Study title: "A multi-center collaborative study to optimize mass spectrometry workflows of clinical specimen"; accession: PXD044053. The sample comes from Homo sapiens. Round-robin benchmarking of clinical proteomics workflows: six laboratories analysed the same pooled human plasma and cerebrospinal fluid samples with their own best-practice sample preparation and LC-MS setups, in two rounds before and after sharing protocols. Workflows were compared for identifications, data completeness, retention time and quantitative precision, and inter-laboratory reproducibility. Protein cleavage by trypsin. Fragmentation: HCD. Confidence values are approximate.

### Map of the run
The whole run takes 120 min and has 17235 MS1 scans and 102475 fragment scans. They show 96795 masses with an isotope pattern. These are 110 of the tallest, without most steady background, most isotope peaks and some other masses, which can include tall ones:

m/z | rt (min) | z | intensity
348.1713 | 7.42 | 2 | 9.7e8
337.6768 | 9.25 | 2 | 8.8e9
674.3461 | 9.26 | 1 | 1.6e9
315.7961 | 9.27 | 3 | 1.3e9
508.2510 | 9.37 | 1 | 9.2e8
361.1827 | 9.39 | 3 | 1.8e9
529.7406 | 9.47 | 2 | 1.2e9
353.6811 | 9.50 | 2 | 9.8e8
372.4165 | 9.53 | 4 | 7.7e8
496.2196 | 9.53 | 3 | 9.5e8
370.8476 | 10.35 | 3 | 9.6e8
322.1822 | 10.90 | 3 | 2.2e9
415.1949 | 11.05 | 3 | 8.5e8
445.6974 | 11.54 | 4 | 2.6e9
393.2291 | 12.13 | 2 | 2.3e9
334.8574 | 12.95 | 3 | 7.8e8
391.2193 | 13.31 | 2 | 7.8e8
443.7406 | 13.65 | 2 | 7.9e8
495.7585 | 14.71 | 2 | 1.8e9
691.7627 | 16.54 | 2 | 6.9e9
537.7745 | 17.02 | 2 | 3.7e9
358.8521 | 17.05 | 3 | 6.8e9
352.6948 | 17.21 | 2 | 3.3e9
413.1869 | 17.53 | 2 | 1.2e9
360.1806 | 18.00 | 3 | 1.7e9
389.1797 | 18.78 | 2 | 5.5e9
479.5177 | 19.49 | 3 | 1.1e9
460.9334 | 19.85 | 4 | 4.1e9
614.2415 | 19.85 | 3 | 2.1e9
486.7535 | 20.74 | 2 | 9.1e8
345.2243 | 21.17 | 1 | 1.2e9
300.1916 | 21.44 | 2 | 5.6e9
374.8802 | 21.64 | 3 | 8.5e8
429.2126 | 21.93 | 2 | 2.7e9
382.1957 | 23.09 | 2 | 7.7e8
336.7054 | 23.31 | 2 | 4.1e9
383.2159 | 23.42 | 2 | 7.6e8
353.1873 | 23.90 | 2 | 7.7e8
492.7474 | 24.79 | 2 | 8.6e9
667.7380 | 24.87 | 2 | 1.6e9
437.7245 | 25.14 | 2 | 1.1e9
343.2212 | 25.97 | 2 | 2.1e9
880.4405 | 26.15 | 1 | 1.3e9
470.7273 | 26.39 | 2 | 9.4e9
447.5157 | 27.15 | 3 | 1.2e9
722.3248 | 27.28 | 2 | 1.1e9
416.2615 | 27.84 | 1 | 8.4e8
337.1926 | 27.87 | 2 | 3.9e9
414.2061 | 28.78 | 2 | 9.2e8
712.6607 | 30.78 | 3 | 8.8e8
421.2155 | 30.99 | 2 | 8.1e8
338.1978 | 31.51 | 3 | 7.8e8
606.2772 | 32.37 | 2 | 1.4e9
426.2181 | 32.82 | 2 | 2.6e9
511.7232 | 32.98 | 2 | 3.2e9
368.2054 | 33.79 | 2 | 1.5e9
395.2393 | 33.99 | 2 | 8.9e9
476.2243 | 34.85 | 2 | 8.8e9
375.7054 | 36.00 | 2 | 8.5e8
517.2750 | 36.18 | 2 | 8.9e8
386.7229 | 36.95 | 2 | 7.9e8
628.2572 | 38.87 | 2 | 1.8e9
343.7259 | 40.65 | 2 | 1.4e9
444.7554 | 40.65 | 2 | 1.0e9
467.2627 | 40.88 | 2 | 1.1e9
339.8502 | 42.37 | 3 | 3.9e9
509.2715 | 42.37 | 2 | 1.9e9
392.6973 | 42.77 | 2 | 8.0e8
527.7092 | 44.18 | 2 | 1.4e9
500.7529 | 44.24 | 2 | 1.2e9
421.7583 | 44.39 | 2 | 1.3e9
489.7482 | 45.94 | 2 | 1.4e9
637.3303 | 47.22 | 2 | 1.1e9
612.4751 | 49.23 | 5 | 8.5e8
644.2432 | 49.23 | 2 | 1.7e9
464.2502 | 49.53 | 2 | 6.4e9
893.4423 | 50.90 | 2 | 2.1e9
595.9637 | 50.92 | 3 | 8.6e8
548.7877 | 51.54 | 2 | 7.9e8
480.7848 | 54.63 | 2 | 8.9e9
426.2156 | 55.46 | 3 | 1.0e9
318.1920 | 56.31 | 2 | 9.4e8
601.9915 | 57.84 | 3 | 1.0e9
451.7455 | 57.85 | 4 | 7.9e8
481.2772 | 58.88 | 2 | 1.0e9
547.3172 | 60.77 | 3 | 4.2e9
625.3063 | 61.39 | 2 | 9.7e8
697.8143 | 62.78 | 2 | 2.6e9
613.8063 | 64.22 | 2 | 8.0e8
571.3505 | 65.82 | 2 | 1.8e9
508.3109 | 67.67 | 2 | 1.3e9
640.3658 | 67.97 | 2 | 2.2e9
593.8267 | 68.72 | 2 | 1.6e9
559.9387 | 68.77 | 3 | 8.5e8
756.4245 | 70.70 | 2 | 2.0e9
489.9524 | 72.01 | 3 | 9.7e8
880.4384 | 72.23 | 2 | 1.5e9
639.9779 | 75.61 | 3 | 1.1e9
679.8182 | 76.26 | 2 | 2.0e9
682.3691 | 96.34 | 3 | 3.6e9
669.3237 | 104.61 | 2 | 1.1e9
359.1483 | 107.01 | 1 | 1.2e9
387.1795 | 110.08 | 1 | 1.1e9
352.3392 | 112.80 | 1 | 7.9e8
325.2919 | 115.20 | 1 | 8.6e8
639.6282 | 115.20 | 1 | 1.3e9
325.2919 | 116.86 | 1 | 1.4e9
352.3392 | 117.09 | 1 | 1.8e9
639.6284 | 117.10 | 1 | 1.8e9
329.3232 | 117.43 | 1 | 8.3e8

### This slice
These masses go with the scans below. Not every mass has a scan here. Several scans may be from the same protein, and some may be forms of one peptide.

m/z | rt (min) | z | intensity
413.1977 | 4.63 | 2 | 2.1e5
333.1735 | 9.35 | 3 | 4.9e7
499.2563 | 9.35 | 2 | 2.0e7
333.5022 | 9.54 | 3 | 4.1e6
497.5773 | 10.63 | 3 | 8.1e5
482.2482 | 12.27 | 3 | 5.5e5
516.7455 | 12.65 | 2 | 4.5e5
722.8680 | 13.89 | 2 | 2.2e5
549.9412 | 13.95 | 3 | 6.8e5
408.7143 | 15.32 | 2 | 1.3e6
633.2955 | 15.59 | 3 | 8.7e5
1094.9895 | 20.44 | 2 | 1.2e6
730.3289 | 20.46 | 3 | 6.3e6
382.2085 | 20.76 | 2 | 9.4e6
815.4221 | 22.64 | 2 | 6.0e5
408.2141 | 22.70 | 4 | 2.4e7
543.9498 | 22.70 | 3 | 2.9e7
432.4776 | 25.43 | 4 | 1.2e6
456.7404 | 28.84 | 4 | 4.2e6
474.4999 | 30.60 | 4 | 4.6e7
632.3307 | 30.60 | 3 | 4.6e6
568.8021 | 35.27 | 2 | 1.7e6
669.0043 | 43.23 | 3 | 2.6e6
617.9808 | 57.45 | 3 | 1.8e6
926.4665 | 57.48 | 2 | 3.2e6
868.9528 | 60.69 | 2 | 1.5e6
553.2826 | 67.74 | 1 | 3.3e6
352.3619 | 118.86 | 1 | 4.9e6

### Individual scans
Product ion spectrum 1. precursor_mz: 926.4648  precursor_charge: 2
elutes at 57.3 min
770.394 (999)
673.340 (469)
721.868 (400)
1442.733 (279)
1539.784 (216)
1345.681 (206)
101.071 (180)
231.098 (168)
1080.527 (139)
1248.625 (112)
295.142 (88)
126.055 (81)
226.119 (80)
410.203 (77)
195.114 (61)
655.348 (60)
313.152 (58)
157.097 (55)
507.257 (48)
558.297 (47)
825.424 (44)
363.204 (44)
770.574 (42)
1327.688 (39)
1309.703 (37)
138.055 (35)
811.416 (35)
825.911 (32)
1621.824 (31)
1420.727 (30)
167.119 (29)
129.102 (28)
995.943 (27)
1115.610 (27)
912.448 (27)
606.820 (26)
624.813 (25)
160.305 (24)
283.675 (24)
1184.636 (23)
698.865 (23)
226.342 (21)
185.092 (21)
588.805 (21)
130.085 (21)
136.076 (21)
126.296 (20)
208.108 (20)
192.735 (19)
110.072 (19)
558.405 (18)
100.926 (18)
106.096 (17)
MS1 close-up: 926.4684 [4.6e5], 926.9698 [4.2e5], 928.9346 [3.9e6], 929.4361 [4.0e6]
Marked peaks:
m/z 770.394: y15^2
m/z 673.340: y13^2
m/z 721.868: y14^2
m/z 1442.733: y14
m/z 1539.784: y15
m/z 1345.681: y13
m/z 101.071: immonium Q
m/z 231.098: y2
m/z 1080.527: y10
m/z 1248.625: y12
m/z 295.142: b3-H2O
m/z 226.119: internal PQ
m/z 410.203: b4
m/z 195.114: internal PP
m/z 313.152: b3
m/z 157.097: a2
m/z 507.257: b5
m/z 825.424: y16-H2O^2
m/z 363.204: internal PPPA
m/z 811.416: b16^2
m/z 825.911: y16-NH3^2
m/z 1621.824: b16
m/z 167.119: internal PP-CO
m/z 912.448: y8
m/z 624.813: y12^2
m/z 185.092: b2
Peptide: SPQPPPPAPAPARDELPD
Conf.: 0.90

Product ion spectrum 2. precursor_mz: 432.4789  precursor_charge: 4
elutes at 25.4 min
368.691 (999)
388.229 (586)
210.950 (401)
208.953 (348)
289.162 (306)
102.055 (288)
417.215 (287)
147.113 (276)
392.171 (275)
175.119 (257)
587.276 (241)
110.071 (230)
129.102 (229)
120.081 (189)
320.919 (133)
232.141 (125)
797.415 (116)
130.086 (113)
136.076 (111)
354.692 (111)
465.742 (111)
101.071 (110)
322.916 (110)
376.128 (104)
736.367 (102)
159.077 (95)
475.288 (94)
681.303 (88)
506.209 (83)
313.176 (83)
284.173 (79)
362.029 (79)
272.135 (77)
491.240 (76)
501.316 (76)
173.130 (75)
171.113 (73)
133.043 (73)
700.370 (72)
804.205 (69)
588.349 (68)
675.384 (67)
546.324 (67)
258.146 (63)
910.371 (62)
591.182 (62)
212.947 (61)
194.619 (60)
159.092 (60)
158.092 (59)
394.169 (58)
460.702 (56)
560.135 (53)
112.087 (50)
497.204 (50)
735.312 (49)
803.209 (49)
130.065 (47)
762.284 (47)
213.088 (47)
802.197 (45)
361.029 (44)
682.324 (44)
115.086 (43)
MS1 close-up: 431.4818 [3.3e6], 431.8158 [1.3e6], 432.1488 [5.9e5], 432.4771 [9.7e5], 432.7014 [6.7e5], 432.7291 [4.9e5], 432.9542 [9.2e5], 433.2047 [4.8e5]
Marked peaks:
m/z 368.691: b7^2
m/z 102.055: immonium E
m/z 417.215: b8^2
m/z 147.113: y1
m/z 587.276: y5
m/z 110.071: immonium H
m/z 129.102: y1-H2O
m/z 797.415: y7
m/z 130.086: y1-NH3
m/z 465.742: b9^2
m/z 101.071: immonium Q
m/z 736.367: b7
m/z 284.173: y2
m/z 700.370: y6
m/z 112.087: immonium R-NH3
Peptide: PGRPEAQPPPLSSEHK
Conf.: 0.90

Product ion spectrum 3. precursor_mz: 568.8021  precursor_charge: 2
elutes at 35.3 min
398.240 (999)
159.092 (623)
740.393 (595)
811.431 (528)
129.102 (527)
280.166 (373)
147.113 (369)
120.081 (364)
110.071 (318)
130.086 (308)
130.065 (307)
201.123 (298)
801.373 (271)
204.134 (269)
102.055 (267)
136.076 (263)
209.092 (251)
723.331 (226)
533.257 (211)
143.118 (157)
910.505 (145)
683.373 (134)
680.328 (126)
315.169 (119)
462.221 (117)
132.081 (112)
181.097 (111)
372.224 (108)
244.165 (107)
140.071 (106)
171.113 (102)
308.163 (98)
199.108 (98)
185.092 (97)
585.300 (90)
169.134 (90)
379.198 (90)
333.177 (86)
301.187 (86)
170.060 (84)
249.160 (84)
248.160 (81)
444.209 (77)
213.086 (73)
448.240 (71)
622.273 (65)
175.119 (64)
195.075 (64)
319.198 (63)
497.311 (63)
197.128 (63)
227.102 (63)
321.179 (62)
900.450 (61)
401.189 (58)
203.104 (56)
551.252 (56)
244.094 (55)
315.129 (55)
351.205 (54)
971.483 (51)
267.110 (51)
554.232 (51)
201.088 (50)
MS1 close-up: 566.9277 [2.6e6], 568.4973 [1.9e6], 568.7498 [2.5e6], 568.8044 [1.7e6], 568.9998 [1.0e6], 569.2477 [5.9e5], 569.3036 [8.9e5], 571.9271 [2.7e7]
Marked peaks:
m/z 398.240: y4
m/z 740.393: y8
m/z 811.431: y9
m/z 129.102: y1-H2O
m/z 147.113: y1
m/z 130.086: y1-NH3
m/z 102.055: a1
m/z 209.092: b2-H2O
m/z 910.505: y10
m/z 683.373: y7
m/z 244.165: y2
m/z 308.163: b3-H2O
m/z 199.108: a2
m/z 379.198: b4-H2O
m/z 301.187: y3
m/z 497.311: y5
m/z 227.102: b2
m/z 551.252: b6-H2O
m/z 244.094: internal AGD
m/z 315.129: internal AGDA
m/z 351.205: internal VPGP
Peptide: EPVAGDAVPGPK
Conf.: 0.99

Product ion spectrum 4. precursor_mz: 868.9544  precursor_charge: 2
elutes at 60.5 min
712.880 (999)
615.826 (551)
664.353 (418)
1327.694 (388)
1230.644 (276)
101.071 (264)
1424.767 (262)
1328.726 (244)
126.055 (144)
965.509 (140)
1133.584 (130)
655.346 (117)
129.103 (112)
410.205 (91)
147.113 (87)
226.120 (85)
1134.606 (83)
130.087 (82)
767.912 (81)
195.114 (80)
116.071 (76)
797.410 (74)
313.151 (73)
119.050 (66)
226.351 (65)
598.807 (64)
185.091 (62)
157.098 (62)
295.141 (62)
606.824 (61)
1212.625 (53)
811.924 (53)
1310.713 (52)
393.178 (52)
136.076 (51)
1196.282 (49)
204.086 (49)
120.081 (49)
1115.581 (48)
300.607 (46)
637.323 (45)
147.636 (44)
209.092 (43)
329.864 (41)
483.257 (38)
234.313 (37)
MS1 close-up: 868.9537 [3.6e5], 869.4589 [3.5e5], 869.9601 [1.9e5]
Against scan 1, this peptide measures about 115.02 Da lighter. Shared peaks include that scan's b2, b3 and b4. Moved by the same mass, divided by the ion's charge: scan 1's y8 to 797.410 (y7 here), y10 to 965.509 (y9 here), y12 to 1133.584 (y11 here), y13 to 1230.644 (y12 here), y13^2 to 615.826 (y12^2 here).
Marked peaks:
m/z 712.880: y14^2
m/z 615.826: y12^2
m/z 664.353: y13^2
m/z 1327.694: y13
m/z 1230.644: y12
m/z 101.071: immonium Q
m/z 1424.767: y14
m/z 965.509: y9
m/z 1133.584: y11
m/z 655.346: y13-H2O^2
m/z 410.205: b4
m/z 226.120: internal PQ
m/z 767.912: y15-H2O^2
m/z 195.114: internal PP
m/z 116.071: y1
m/z 797.410: y7
m/z 313.151: b3
m/z 185.091: b2
m/z 157.098: a2
m/z 295.141: b3-H2O
m/z 606.824: y12-H2O^2
m/z 1212.625: y12-H2O
m/z 393.178: b4-NH3
m/z 1115.581: y11-H2O
m/z 483.257: y9^2
Peptide: SPQPPPPAPAPARDELP
Conf.: 0.99

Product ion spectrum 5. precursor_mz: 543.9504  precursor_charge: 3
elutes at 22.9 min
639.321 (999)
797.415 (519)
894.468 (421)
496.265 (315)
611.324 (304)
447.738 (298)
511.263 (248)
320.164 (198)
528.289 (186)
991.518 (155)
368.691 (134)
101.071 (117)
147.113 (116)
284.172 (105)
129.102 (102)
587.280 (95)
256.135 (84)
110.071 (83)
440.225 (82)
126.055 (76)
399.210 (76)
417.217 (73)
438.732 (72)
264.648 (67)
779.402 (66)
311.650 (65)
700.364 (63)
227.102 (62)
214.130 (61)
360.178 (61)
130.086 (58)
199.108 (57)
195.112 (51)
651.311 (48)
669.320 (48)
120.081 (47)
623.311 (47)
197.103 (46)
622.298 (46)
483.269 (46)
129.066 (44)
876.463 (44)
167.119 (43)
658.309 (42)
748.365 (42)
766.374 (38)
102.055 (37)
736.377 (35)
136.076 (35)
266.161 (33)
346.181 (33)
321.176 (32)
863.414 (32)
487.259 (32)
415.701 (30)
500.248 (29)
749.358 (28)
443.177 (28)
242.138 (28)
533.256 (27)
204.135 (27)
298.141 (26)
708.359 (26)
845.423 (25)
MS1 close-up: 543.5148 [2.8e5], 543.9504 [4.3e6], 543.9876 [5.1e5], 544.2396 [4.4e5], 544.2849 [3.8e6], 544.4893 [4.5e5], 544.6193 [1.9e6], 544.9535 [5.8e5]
Compared with scan 2, this peptide measures about 97.06 Da lighter. The peaks in common include that scan's y1, y2, y5, y6 and y7. Shifted by that mass, divided by the ion's charge: that scan's b7 to 639.321 (b6 here), b7^2 to 320.164 (b6^2 here), b8^2 to 368.691 (b7^2 here), b9^2 to 417.217 (b8^2 here).
Marked peaks:
m/z 639.321: b6
m/z 797.415: y7
m/z 894.468: y8
m/z 496.265: y9^2
m/z 611.324: a6
m/z 447.738: y8^2
m/z 511.263: b5
m/z 320.164: b6^2
m/z 991.518: y9
m/z 368.691: b7^2
m/z 101.071: immonium Q
m/z 147.113: y1
m/z 284.172: y2
m/z 129.102: y1-H2O
m/z 587.280: y5
m/z 256.135: b5^2
m/z 110.071: immonium H
m/z 440.225: b4
m/z 399.210: y7^2
m/z 417.217: b8^2
m/z 438.732: y8-H2O^2
m/z 779.402: y7-H2O
m/z 311.650: b6-NH3^2
m/z 700.364: y6
m/z 227.102: internal PE
m/z 214.130: b2
m/z 360.178: b7-NH3^2
m/z 130.086: y1-NH3
m/z 199.108: internal PE-CO
m/z 195.112: internal PP
m/z 651.311: internal PLSSEH
m/z 197.103: b2-NH3
m/z 622.298: b6-NH3
m/z 483.269: a5
m/z 876.463: y8-H2O
m/z 167.119: internal PP-CO
m/z 102.055: immonium E
m/z 736.377: b7
m/z 266.161: y2-H2O
m/z 487.259: y9-H2O^2
m/z 500.248: y4
m/z 298.141: internal PEA
Peptide: GRPEAQPPPLSSEHK
Conf.: 0.99

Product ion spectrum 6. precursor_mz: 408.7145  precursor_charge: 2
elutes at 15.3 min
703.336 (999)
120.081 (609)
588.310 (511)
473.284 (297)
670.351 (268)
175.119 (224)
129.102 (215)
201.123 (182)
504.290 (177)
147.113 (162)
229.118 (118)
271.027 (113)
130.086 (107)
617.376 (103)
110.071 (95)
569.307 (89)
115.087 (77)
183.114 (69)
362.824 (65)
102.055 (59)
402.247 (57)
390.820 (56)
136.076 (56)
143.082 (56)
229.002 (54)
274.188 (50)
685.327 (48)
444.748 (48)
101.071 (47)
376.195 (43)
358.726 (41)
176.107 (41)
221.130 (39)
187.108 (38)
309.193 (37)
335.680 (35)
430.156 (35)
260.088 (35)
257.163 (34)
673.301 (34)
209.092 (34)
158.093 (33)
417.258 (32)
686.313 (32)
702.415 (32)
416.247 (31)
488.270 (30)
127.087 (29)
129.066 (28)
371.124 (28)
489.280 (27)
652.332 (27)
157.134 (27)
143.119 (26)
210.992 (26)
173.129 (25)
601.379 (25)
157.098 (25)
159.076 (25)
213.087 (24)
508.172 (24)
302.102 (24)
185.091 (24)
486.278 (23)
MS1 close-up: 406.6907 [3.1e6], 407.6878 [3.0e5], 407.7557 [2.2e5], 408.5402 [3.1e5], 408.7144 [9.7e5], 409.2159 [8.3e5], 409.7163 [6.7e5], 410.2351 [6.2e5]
Marked peaks:
m/z 703.336: y6
m/z 588.310: y5
m/z 473.284: y4
m/z 175.119: y1
m/z 201.123: a2
m/z 229.118: b2
m/z 402.247: y3
m/z 274.188: y2
m/z 685.327: y6-H2O
m/z 101.071: immonium Q
m/z 430.156: internal DDAQ
m/z 257.163: y2-NH3
m/z 158.093: y1-NH3
m/z 686.313: y6-NH3
Peptide: IDDAQVR
Conf.: 0.99
Probable co-eluting peptide: M(+15.99)TSGDVLSNRK/3 at m/z 408.54, with y1 147.113, y3 417.258, y4 504.290, b5 508.172, y5 617.376

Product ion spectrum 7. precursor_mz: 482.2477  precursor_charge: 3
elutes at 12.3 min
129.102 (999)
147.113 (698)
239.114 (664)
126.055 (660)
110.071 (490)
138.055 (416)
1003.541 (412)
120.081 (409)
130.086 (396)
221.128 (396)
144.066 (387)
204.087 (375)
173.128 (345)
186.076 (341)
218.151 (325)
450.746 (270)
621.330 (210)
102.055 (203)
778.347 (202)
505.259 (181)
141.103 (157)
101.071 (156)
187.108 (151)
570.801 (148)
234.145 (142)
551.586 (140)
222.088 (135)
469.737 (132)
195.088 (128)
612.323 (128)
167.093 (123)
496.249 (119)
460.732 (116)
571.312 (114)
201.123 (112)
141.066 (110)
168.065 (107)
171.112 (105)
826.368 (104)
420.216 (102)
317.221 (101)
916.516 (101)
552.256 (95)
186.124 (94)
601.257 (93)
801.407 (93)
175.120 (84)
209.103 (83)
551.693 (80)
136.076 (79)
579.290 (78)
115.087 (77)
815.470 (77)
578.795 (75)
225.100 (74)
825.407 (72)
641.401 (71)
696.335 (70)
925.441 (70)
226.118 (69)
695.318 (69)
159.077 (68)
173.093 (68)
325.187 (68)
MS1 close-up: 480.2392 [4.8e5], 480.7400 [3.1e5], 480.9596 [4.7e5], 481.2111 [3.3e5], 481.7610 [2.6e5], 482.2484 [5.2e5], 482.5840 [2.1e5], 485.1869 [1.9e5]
Marked peaks:
m/z 129.102: y1-H2O
m/z 147.113: y1
m/z 239.114: b2
m/z 110.071: immonium H
m/z 138.055: ox HexNAc fragment
m/z 1003.541: y10
m/z 130.086: y1-NH3
m/z 144.066: ox HexNAc fragment
m/z 204.087: ox HexNAc
m/z 186.076: ox HexNAc-H2O
m/z 218.151: y2
m/z 621.330: Y0^2
m/z 101.071: immonium Q
m/z 570.801: y11^2
m/z 201.123: y2-NH3
m/z 168.065: ox HexNAc-2H2O
m/z 171.112: internal VA
m/z 826.368: b8
m/z 317.221: y3
m/z 916.516: y9
m/z 601.257: b6
m/z 815.470: y8
m/z 225.100: internal HS
m/z 641.401: y6
m/z 925.441: b9
m/z 226.118: internal PQ
m/z 325.187: internal PQV
Peptide: THSTSSPQVVAK, carrying O-linked sugar of composition HexNAc1 (+203.079 Da) at an undetermined site
Conf.: 0.90

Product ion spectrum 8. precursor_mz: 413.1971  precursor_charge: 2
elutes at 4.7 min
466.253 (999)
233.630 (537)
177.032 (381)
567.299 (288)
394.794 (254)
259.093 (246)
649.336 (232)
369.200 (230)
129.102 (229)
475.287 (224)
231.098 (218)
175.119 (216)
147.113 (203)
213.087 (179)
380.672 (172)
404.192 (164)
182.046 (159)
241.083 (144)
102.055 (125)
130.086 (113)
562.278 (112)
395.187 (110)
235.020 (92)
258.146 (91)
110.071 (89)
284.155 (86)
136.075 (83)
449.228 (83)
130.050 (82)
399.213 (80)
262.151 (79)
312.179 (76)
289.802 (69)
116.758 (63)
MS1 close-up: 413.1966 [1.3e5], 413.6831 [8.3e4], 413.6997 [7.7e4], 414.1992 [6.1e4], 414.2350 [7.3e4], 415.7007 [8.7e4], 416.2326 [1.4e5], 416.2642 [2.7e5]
Marked peaks:
m/z 466.253: y4
m/z 233.630: y4^2
m/z 567.299: y5
m/z 259.093: b2
m/z 369.200: y3
m/z 231.098: a2
m/z 175.119: y1
m/z 404.192: parent-H2O^2
m/z 241.083: b2-H2O
m/z 102.055: a1
m/z 110.071: immonium H
m/z 284.155: y5^2
m/z 449.228: y4-NH3
m/z 312.179: y2
Peptide: EETPGHR
Conf.: 0.99

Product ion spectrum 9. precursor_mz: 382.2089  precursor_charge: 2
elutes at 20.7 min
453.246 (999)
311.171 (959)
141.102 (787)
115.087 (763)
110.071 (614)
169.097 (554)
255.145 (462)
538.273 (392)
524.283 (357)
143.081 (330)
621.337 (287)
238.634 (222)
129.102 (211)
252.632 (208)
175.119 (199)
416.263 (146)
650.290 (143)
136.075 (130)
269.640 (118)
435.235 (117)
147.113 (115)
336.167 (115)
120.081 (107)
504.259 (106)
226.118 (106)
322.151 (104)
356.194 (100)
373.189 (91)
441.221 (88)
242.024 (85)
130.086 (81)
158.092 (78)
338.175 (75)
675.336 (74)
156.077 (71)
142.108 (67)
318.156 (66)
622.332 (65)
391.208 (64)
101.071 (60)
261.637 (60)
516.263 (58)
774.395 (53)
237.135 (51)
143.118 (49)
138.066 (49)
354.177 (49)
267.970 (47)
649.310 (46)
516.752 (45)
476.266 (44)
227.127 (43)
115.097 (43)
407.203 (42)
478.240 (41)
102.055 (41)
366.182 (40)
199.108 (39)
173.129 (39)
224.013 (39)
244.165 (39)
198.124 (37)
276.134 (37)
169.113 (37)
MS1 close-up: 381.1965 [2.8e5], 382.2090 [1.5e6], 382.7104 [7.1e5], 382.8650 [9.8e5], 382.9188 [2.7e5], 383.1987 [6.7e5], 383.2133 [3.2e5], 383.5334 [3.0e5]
Marked peaks:
m/z 453.246: y4
m/z 311.171: b4
m/z 141.102: internal AP-CO
m/z 115.087: a2
m/z 110.071: immonium H
m/z 169.097: internal AP
m/z 255.145: y2
m/z 524.283: y5
m/z 143.081: b2
m/z 621.337: y6
m/z 435.235: y4-H2O
m/z 336.167: internal PTH
m/z 504.259: internal PAPTH
m/z 356.194: y3
m/z 318.156: internal PTH-H2O
m/z 237.135: y2-H2O
m/z 227.127: y4^2
m/z 407.203: internal APTH
m/z 199.108: internal PT
Peptide: AAPAPTHV
Conf.: 0.98

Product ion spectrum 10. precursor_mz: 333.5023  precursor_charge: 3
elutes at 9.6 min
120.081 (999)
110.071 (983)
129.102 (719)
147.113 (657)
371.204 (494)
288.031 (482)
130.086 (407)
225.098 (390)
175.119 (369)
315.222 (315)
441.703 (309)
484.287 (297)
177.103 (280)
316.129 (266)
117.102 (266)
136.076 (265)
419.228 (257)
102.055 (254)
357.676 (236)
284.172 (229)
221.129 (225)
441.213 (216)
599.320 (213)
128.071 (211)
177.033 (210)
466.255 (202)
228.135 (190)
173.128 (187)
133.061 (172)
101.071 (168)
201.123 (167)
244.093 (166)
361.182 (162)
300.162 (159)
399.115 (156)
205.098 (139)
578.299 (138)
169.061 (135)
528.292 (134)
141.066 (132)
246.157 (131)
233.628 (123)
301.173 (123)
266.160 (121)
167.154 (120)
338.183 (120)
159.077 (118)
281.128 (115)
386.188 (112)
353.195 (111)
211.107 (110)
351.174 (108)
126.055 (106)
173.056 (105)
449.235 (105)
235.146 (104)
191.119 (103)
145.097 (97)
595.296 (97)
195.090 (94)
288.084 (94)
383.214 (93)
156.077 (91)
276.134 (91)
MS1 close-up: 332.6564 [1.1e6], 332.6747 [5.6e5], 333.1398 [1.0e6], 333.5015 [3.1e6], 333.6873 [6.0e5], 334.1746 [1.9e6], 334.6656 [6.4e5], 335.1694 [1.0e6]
Marked peaks:
m/z 110.071: immonium H
m/z 129.102: y1-H2O
m/z 147.113: y1
m/z 371.204: y3
m/z 130.086: y1-NH3
m/z 441.703: y8-NH3^2
m/z 484.287: y4
m/z 177.103: y3-H2O^2
m/z 357.676: y6^2
m/z 284.172: y2
m/z 441.213: y8-H2O^2
m/z 599.320: y5
m/z 228.135: b2
m/z 101.071: immonium Q
m/z 300.162: y5^2
m/z 266.160: y2-H2O
m/z 338.183: internal ISH
m/z 386.188: y7^2
m/z 353.195: y3-H2O
m/z 211.107: b2-NH3
m/z 288.084: internal GN(+0.98)D
Peptide: VQGN(+0.98)DISHK
Conf.: 0.98

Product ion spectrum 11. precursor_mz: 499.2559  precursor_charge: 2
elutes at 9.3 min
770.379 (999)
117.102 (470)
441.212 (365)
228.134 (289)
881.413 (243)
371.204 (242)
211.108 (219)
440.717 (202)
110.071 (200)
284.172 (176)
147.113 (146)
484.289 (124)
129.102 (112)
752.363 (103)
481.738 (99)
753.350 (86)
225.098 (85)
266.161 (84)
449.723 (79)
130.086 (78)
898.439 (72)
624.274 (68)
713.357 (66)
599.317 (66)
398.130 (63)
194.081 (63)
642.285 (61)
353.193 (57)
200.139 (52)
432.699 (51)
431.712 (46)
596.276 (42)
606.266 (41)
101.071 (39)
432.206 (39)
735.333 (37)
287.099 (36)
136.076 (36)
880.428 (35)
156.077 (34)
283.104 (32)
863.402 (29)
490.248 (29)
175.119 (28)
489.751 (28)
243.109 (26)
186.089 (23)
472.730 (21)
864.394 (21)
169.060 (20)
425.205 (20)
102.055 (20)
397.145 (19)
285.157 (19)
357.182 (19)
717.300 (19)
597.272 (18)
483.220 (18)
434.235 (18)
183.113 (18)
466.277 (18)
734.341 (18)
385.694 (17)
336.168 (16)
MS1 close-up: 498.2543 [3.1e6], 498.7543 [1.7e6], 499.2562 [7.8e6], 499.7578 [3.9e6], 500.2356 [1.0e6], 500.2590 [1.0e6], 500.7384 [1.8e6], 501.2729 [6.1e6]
Against scan 10, this peptide measures about 0.99 Da lighter. Shared peaks include that scan's b2, y1, y2, y3, y4 and y5. Shifted by that mass, divided by the ion's charge: scan 10's y6^2 to 357.182, y7^2 to 385.694.
Marked peaks:
m/z 770.379: y7
m/z 441.212: y8-NH3^2
m/z 228.134: b2
m/z 881.413: y8-NH3
m/z 371.204: y3
m/z 211.108: b2-NH3
m/z 440.717: y8-H2O^2
m/z 110.071: immonium H
m/z 284.172: y2
m/z 147.113: y1
m/z 484.289: y4
m/z 129.102: y1-H2O
m/z 752.363: y7-H2O
m/z 753.350: y7-NH3
m/z 225.098: internal SH
m/z 266.161: y2-H2O
m/z 449.723: y8^2
m/z 130.086: y1-NH3
m/z 898.439: y8
m/z 713.357: y6
m/z 599.317: y5
m/z 353.193: y3-H2O
m/z 200.139: a2
m/z 101.071: immonium Q
m/z 287.099: internal GND
m/z 880.428: y8-H2O
m/z 490.248: parent-H2O^2
m/z 186.089: internal QG
m/z 285.157: b3
m/z 357.182: y6^2
m/z 466.277: y4-H2O
m/z 385.694: y7^2
Peptide: VQGNDISHK
Conf.: 0.99

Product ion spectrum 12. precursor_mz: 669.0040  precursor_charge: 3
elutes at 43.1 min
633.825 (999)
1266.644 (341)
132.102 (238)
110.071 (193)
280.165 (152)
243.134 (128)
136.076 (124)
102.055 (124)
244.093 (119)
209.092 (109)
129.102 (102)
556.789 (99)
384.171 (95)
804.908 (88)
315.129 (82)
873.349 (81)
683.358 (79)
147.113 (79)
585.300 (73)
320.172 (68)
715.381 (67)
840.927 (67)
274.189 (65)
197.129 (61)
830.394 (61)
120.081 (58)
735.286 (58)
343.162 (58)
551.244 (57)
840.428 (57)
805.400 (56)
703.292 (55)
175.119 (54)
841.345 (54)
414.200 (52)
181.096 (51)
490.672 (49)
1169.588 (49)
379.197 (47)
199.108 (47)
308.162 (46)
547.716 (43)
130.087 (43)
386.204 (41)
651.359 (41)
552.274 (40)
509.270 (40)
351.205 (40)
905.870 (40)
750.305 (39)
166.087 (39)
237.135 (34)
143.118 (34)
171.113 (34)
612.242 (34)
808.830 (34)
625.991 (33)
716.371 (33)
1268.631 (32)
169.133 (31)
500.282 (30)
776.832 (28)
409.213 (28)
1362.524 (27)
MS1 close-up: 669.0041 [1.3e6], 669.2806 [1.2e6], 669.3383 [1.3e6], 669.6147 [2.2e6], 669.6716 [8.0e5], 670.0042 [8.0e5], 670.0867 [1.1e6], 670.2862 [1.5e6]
Marked peaks:
m/z 633.825: y12^2
m/z 1266.644: y12
m/z 102.055: a1
m/z 244.093: internal AGD
m/z 209.092: b2-H2O
m/z 556.789: y10^2
m/z 804.908: y16^2
m/z 315.129: internal AGDA
m/z 683.358: y13^2
m/z 585.300: y11^2
m/z 715.381: y7
m/z 840.927: y17^2 M+1
m/z 274.189: y2
m/z 197.129: internal PV
m/z 830.394: y8
m/z 343.162: internal VAGD
m/z 551.244: b6-H2O
m/z 840.428: y17^2
m/z 175.119: y1
m/z 1169.588: y11
m/z 379.197: b4-H2O
m/z 199.108: a2
m/z 308.162: b3-H2O
m/z 386.204: y3-NH3
m/z 552.274: internal PGPK(+57.02)D
m/z 351.205: internal VPGP
m/z 143.118: internal VA-CO
m/z 171.113: internal VA
m/z 625.991: y19^3
m/z 169.133: internal PV-CO
m/z 500.282: y4
Peptide: EPVAGDAVPGPK(+57.02)DGSAPEVR
Conf.: 0.70

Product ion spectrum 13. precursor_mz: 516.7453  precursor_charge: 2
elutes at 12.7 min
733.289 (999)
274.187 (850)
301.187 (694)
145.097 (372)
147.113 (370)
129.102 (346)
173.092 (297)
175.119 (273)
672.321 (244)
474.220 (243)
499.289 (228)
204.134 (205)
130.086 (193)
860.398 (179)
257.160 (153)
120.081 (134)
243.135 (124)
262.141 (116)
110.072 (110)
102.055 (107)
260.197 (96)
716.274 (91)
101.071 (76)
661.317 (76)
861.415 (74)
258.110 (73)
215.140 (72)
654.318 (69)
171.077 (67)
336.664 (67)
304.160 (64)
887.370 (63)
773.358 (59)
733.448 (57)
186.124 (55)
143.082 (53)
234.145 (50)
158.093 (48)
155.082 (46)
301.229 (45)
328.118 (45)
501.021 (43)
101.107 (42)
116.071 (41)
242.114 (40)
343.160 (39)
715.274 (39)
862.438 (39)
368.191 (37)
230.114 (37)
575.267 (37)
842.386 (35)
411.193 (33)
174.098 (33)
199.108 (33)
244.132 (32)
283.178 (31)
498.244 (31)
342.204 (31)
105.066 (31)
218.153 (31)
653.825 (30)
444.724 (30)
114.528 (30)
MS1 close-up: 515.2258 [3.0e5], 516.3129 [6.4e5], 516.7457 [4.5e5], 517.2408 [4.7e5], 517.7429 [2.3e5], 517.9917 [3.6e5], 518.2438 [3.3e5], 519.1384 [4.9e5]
Marked peaks:
m/z 145.097: a2
m/z 147.113: y1
m/z 129.102: y1-H2O
m/z 173.092: b2
m/z 672.321: y6
m/z 474.220: y4
m/z 130.086: y1-NH3
m/z 860.398: y8
m/z 262.141: y2
m/z 336.664: y6^2
m/z 155.082: b2-H2O
m/z 101.107: immonium K
m/z 242.114: b3-H2O
m/z 343.160: b4-H2O
m/z 575.267: y5
m/z 842.386: y8-H2O
m/z 244.132: y2-H2O
Peptide: TASTPTPDDK
Conf.: 0.99

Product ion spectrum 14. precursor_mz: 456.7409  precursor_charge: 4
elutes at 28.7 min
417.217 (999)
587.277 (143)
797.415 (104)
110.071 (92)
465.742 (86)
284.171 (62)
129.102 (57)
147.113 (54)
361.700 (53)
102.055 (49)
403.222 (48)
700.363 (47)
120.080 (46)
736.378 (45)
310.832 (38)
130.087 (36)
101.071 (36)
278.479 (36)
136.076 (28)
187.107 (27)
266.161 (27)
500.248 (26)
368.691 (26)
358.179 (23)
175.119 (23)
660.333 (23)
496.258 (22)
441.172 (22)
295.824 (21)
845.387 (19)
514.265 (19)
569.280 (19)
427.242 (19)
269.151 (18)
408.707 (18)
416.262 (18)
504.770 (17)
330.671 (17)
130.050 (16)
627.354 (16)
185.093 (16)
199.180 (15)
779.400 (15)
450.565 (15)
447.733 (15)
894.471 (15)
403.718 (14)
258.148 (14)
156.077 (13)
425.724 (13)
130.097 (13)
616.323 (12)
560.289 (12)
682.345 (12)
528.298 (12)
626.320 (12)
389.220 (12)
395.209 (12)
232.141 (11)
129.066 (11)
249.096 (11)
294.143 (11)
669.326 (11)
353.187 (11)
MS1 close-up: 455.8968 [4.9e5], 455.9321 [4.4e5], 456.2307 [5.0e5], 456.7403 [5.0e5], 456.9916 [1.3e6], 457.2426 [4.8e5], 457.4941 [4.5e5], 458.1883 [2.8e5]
Compared with scan 2, this peptide measures about 97.05 Da heavier. The peaks in common include that scan's y1, y2, y5, y6 and y7. Shifted by that mass, divided by the ion's charge: that scan's b7^2 to 417.217 (b8^2 here), b8^2 to 465.742 (b9^2 here), b9^2 to 514.265 (b10^2 here).
Marked peaks:
m/z 417.217: b8^2
m/z 587.277: y5
m/z 797.415: y7
m/z 110.071: immonium H
m/z 465.742: b9^2
m/z 284.171: y2
m/z 129.102: y1-H2O
m/z 147.113: y1
m/z 102.055: immonium E
m/z 700.363: y6
m/z 130.087: y1-NH3
m/z 101.071: immonium Q
m/z 266.161: y2-H2O
m/z 500.248: y4
m/z 660.333: y12^2
m/z 496.258: y9^2
m/z 441.172: internal SSEH
m/z 514.265: b10^2
m/z 408.707: b8-NH3^2
m/z 779.400: y7-H2O
m/z 447.733: y8^2
m/z 894.471: y8
m/z 616.323: b6-H2O
m/z 560.289: y10^2
m/z 682.345: y6-H2O
m/z 395.209: y3-H2O
m/z 294.143: y5^2
m/z 353.187: b7^2
Peptide: PPGRPEAQPPPLSSEHK
Conf.: 0.99

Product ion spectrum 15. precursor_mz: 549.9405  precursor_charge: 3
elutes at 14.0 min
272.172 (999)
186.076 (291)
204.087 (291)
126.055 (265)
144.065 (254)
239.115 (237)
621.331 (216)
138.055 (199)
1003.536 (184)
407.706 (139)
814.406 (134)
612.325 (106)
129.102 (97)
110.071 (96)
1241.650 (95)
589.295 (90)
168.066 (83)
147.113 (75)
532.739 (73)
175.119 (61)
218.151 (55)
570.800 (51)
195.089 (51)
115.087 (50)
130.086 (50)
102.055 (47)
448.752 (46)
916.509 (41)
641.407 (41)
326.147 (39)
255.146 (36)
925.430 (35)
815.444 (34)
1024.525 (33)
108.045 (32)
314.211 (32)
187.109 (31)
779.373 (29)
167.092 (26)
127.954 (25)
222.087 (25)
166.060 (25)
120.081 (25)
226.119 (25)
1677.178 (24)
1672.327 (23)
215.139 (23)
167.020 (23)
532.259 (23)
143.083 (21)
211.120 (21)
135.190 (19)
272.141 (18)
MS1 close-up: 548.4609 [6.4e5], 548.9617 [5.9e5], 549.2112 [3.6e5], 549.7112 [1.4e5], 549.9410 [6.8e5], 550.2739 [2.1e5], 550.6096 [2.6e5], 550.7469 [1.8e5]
Marked peaks:
m/z 186.076: ox HexNAc-H2O
m/z 204.087: ox HexNAc
m/z 144.065: ox HexNAc fragment
m/z 239.115: b2
m/z 621.331: Y0^2
m/z 138.055: ox HexNAc fragment
m/z 1003.536: y10
m/z 129.102: y1-H2O
m/z 110.071: immonium H
m/z 1241.650: Y0
m/z 168.066: ox HexNAc-2H2O
m/z 147.113: y1
m/z 218.151: y2
m/z 570.800: y11^2
m/z 130.086: y1-NH3
m/z 916.509: y9
m/z 641.407: y6
m/z 326.147: b3
m/z 925.430: b9
m/z 1024.525: b10
m/z 226.119: internal PQ
m/z 211.120: a2
Peptide: THSTSSPQVVAK + O-linked sugar of composition HexNAc2 (+406.159 Da) (site open)
Conf.: 0.90

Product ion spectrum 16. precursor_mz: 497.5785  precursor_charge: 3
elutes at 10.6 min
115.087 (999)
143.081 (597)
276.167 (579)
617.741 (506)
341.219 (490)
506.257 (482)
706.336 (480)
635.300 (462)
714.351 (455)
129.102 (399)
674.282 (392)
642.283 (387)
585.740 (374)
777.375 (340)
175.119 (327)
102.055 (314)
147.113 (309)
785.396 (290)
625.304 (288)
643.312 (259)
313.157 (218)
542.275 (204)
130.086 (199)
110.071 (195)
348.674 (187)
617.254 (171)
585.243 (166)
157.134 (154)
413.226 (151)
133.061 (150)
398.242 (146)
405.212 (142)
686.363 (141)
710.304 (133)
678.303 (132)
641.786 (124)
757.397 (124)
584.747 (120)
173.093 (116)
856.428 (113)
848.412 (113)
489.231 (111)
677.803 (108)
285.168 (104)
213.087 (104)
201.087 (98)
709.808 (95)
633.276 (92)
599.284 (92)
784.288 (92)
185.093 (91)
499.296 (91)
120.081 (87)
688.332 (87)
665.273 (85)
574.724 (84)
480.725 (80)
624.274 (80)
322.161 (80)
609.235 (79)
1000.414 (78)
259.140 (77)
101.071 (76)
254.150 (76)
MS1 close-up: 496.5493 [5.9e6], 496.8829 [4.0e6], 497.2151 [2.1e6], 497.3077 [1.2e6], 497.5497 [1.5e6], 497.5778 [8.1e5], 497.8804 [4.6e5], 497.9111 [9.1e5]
Marked peaks:
m/z 115.087: internal AA-CO
m/z 143.081: internal AA
m/z 276.167: y2
m/z 506.257: y4
m/z 706.336: y6
m/z 635.300: y5
m/z 714.351: b6
m/z 777.375: y7
m/z 175.119: y1
m/z 102.055: immonium E
m/z 785.396: b7
m/z 625.304: b5-H2O
m/z 643.312: b5
m/z 313.157: b5-H2O^2
m/z 542.275: b4
m/z 348.674: b6-H2O^2
m/z 413.226: b3
m/z 405.212: y3
m/z 686.363: a6
m/z 757.397: a7
m/z 173.093: internal TA
m/z 856.428: b8
m/z 848.412: y8
m/z 489.231: y4-NH3
m/z 285.168: b2
m/z 201.087: internal AE
m/z 599.284: b11-H2O^2
m/z 688.332: y6-H2O
m/z 322.161: b5^2
m/z 259.140: y2-NH3
m/z 101.071: immonium Q
Peptide: RQQETAAAETETR
Conf.: 0.99

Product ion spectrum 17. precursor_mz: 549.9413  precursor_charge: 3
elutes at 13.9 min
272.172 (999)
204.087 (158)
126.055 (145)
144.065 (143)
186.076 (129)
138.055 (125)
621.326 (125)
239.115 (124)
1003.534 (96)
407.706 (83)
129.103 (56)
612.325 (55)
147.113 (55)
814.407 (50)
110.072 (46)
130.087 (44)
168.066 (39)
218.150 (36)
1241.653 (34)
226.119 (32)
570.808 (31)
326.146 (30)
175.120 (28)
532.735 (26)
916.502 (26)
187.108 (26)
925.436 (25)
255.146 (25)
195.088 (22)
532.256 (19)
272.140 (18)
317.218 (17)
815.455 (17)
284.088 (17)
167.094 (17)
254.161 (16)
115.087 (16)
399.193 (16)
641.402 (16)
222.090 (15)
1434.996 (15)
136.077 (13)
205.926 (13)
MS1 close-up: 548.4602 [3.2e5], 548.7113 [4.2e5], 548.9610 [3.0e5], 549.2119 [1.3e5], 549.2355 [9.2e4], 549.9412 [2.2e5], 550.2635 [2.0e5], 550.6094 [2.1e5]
Marked peaks:
m/z 204.087: ox HexNAc
m/z 144.065: ox HexNAc fragment
m/z 186.076: ox HexNAc-H2O
m/z 138.055: ox HexNAc fragment
m/z 621.326: Y0^2
m/z 239.115: b2
m/z 1003.534: y10
m/z 129.103: y1-H2O
m/z 147.113: y1
m/z 110.072: immonium H
m/z 130.087: y1-NH3
m/z 168.066: ox HexNAc-2H2O
m/z 218.150: y2
m/z 1241.653: Y0
m/z 226.119: internal PQ
m/z 570.808: y11^2
m/z 326.146: b3
m/z 916.502: y9
m/z 925.436: b9
m/z 317.218: y3
m/z 815.455: y8
m/z 641.402: y6
Peptide: THSTSSPQVVAK with O-linked sugar of composition HexNAc2 (+406.159 Da) (unlocalised)
Conf.: 0.90

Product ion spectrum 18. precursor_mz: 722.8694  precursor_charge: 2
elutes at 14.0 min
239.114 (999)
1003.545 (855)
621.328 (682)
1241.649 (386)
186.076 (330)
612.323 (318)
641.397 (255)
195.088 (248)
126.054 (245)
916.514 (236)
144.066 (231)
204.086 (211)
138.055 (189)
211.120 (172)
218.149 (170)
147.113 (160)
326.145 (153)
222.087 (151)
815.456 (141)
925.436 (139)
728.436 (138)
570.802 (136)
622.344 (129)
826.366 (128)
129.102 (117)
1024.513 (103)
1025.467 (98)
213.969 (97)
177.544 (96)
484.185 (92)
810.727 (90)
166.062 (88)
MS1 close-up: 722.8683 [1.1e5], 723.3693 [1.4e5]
Marked peaks:
m/z 239.114: b2
m/z 1003.545: y10
m/z 621.328: Y0^2
m/z 1241.649: Y0
m/z 186.076: ox HexNAc-H2O
m/z 641.397: y6
m/z 916.514: y9
m/z 144.066: ox HexNAc fragment
m/z 204.086: ox HexNAc
m/z 138.055: ox HexNAc fragment
m/z 211.120: a2
m/z 218.149: y2
m/z 147.113: y1
m/z 326.145: b3
m/z 815.456: y8
m/z 925.436: b9
m/z 728.436: y7
m/z 570.802: y11^2
m/z 826.366: b8
m/z 129.102: y1-H2O
m/z 1024.513: b10
Peptide: THSTSSPQVVAK with O-linked sugar of composition HexNAc1 (+203.079 Da) (unlocalised)
Conf.: 0.90

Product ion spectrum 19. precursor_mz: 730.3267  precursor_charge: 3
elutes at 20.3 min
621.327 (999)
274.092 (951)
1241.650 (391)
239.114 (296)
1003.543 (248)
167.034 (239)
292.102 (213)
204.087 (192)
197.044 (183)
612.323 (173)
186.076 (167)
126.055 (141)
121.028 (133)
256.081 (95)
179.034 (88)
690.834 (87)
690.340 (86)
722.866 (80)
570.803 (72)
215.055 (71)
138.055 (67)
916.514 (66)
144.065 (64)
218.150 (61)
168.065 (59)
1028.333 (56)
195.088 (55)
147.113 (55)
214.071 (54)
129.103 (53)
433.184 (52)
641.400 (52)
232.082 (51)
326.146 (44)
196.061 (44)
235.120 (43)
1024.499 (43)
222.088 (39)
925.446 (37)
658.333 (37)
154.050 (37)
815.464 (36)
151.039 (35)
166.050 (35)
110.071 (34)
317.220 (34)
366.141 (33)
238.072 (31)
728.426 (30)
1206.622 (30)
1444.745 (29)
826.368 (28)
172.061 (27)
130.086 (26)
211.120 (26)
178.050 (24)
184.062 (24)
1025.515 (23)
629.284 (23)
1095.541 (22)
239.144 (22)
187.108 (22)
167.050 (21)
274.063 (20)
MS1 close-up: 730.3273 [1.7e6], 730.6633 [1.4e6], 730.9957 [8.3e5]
Marked peaks:
m/z 621.327: Y0^2
m/z 274.092: ox NeuAc-H2O
m/z 1241.650: Y0
m/z 239.114: b2
m/z 1003.543: y10
m/z 292.102: ox NeuAc
m/z 204.087: ox HexNAc
m/z 186.076: ox HexNAc-H2O
m/z 722.866: Y1^2
m/z 570.803: y11^2
m/z 138.055: ox HexNAc fragment
m/z 916.514: y9
m/z 144.065: ox HexNAc fragment
m/z 218.150: y2
m/z 168.065: ox HexNAc-2H2O
m/z 147.113: y1
m/z 129.103: y1-H2O
m/z 641.400: y6
m/z 326.146: b3
m/z 1024.499: b10
m/z 925.446: b9
m/z 815.464: y8
m/z 110.071: immonium H
m/z 317.220: y3
m/z 366.141: ox HexHexNAc
m/z 728.426: y7
m/z 826.368: b8
m/z 130.086: y1-NH3
m/z 211.120: a2
m/z 1095.541: b11
Peptide: THSTSSPQVVAK plus O-linked sugar of composition HexNAc1Hex1NeuAc2 (+947.323 Da), site not determined
Conf.: 0.90

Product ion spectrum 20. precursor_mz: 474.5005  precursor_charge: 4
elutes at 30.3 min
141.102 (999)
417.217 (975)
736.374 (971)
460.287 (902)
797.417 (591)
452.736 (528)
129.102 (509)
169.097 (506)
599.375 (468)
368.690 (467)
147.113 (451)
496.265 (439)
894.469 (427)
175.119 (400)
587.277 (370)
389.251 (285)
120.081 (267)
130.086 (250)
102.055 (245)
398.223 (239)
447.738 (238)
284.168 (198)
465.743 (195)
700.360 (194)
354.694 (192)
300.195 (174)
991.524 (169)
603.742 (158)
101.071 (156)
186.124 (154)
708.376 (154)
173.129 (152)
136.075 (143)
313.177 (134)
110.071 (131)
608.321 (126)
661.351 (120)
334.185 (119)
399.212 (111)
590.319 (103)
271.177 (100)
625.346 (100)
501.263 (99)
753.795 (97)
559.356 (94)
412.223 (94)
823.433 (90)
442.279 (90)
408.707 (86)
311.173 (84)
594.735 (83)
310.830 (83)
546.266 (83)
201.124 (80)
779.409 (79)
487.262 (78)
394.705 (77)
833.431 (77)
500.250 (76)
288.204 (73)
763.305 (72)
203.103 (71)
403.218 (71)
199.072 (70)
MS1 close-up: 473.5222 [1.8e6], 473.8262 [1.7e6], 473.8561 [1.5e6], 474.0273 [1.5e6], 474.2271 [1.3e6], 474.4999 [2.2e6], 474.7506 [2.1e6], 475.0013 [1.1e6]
Compared with scan 14, the neutral mass is about 71.04 Da heavier. Shared peaks include scan 14's y2, y4, y5, y6, y7, y8, y8^2 and y9^2. Moved by the same mass, divided by the ion's charge: scan 14's b8^2 to 452.736 (b9^2 here), b9^2 to 501.263 (b10^2 here).
Marked peaks:
m/z 141.102: a2
m/z 797.417: y7
m/z 452.736: b9^2
m/z 129.102: y1-H2O
m/z 169.097: b2
m/z 147.113: y1
m/z 496.265: y9^2
m/z 894.469: y8
m/z 587.277: y5
m/z 130.086: y1-NH3
m/z 102.055: immonium E
m/z 447.738: y8^2
m/z 284.168: y2
m/z 700.360: y6
m/z 991.524: y9
m/z 101.071: immonium Q
m/z 110.071: immonium H
m/z 399.212: y7^2
m/z 501.263: b10^2
m/z 779.409: y7-H2O
m/z 487.262: y9-H2O^2
m/z 500.250: y4
Peptide: APPGRPEAQPPPLSSEHK
Conf.: 0.98

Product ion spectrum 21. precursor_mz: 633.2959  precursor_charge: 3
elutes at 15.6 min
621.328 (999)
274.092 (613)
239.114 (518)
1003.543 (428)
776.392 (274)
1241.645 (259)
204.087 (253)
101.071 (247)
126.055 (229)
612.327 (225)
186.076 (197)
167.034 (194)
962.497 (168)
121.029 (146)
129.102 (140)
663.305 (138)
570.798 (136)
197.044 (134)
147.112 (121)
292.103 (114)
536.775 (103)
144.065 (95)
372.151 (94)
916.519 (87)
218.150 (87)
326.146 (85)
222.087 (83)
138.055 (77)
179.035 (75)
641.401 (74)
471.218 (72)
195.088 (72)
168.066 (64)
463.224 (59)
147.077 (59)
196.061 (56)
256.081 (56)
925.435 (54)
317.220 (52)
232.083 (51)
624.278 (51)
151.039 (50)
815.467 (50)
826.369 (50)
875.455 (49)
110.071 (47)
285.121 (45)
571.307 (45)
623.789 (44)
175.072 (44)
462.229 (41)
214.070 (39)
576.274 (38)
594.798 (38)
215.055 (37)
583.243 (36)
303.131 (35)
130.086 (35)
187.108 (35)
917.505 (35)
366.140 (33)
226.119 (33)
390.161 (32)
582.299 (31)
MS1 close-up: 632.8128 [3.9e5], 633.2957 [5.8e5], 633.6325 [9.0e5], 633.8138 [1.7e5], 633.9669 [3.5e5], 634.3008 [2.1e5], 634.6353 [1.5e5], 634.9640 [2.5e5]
Marked peaks:
m/z 621.328: Y0^2
m/z 274.092: ox NeuAc-H2O
m/z 239.114: b2
m/z 1003.543: y10
m/z 1241.645: Y0
m/z 204.087: ox HexNAc
m/z 101.071: immonium Q
m/z 186.076: ox HexNAc-H2O
m/z 129.102: y1-H2O
m/z 570.798: y11^2
m/z 147.112: y1
m/z 292.103: ox NeuAc
m/z 144.065: ox HexNAc fragment
m/z 916.519: y9
m/z 218.150: y2
m/z 326.146: b3
m/z 138.055: ox HexNAc fragment
m/z 641.401: y6
m/z 168.066: ox HexNAc-2H2O
m/z 463.224: b9^2
m/z 147.077: internal SS-CO
m/z 925.435: b9
m/z 317.220: y3
m/z 815.467: y8
m/z 826.369: b8
m/z 110.071: immonium H
m/z 175.072: internal SS
m/z 583.243: b6-H2O
m/z 130.086: y1-NH3
m/z 366.140: ox HexHexNAc
m/z 226.119: internal PQ
Peptide: THSTSSPQVVAK, carrying O-linked sugar of composition HexNAc1Hex1NeuAc1 (+656.228 Da) at an undetermined site
Conf.: 0.90

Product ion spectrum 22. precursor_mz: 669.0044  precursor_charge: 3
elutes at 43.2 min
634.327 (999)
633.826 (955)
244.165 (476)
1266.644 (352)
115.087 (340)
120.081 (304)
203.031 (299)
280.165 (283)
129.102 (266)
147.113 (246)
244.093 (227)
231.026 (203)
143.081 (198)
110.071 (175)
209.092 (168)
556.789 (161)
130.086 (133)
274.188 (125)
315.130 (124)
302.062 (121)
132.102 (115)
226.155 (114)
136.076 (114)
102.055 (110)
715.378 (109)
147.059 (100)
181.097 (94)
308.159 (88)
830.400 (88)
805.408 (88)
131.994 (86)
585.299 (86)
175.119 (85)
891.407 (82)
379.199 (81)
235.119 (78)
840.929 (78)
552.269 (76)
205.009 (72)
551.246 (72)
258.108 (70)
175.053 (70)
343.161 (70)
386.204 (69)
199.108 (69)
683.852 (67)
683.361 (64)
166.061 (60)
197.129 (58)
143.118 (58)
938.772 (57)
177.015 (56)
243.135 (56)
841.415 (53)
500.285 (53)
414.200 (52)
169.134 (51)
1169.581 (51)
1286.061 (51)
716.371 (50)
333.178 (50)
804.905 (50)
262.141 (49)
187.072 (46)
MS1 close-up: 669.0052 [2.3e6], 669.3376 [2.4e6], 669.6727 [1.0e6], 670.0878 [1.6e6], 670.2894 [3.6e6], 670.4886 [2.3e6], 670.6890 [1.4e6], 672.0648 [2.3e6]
Marked peaks:
m/z 634.327: y12^2 M+1
m/z 633.826: y12^2
m/z 1266.644: y12
m/z 244.093: internal AGD
m/z 209.092: b2-H2O
m/z 556.789: y10^2
m/z 274.188: y2
m/z 315.130: internal AGDA
m/z 102.055: a1
m/z 715.378: y7
m/z 308.159: b3-H2O
m/z 830.400: y8
m/z 805.408: y16^2 M+1
m/z 585.299: y11^2
m/z 175.119: y1
m/z 379.199: b4-H2O
m/z 551.246: b6-H2O
m/z 343.161: internal VAGD
m/z 386.204: y3-NH3
m/z 199.108: a2
m/z 683.361: y13^2
m/z 500.285: y4
m/z 1169.581: y11
m/z 804.905: y16^2
Peptide: EPVAGDAVPGPK(+57.02)DGSAPEVR
Conf.: 0.75

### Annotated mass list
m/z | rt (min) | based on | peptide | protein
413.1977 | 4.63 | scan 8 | EETPGHR | VGF
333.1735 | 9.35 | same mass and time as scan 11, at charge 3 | VQGNDISHK | VSTM2A
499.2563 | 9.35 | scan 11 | VQGNDISHK | VSTM2A
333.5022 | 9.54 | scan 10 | VQGN(+0.98)DISHK | VSTM2A
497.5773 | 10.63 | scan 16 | RQQETAAAETETR | VGF
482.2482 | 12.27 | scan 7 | THSTSSPQVVAK, carrying O-linked sugar of composition HexNAc1 (+203.079 Da) at an undetermined site | VSTM2A
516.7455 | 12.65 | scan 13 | TASTPTPDDK | CPN1
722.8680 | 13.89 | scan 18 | THSTSSPQVVAK with O-linked sugar of composition HexNAc1 (+203.079 Da); the site is not settled | VSTM2A
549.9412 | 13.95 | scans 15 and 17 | THSTSSPQVVAK with O-linked sugar of composition HexNAc2 (+406.159 Da); the site is not settled | VSTM2A
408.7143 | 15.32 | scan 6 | IDDAQVR | SNED1
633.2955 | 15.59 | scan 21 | THSTSSPQVVAK with O-linked sugar of composition HexNAc1Hex1NeuAc1 (+656.228 Da); the site is not settled | VSTM2A
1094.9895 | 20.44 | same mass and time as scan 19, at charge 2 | THSTSSPQVVAK plus O-linked sugar of composition HexNAc1Hex1NeuAc2 (+947.323 Da), site not determined | VSTM2A
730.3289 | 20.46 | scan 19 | THSTSSPQVVAK with O-linked sugar of composition HexNAc1Hex1NeuAc2 (+947.323 Da); the site is not settled | VSTM2A
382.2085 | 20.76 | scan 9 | AAPAPTHV | VGF
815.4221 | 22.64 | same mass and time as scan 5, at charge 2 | GRPEAQPPPLSSEHK | VGF
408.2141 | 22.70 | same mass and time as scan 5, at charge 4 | GRPEAQPPPLSSEHK | VGF
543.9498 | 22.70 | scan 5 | GRPEAQPPPLSSEHK | VGF
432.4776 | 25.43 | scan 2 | PGRPEAQPPPLSSEHK | VGF
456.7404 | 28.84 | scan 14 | PPGRPEAQPPPLSSEHK | VGF
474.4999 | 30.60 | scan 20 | APPGRPEAQPPPLSSEHK | VGF
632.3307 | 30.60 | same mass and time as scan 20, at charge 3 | APPGRPEAQPPPLSSEHK | VGF
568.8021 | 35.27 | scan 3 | EPVAGDAVPGPK | VGF
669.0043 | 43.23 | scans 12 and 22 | EPVAGDAVPGPK(+57.02)DGSAPEVR (uncertain) | VGF, if the peptide is right
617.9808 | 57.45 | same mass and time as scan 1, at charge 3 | SPQPPPPAPAPARDELPD | VGF
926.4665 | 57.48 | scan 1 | SPQPPPPAPAPARDELPD | VGF
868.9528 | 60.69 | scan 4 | SPQPPPPAPAPARDELP | VGF
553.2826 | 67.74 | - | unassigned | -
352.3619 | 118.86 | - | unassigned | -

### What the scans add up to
- Scans 1, 2, 3, 4, 5, 8, 9, 14, 16 and 20: 10 peptides of Neurosecretory protein VGF (VGF, O15240). These scans cover residues 23-52, 176-188, 422-428, 496-503 and 505-522 of its 615 residues. Scans 12 and 22 may belong here too.
- Scans 7, 10, 11, 15, 17, 18, 19 and 21: 2 peptides of V-set and transmembrane domain-containing protein 2A (VSTM2A, Q8TAG5). These scans cover residues 103-111 and 192-203 of its 236 residues.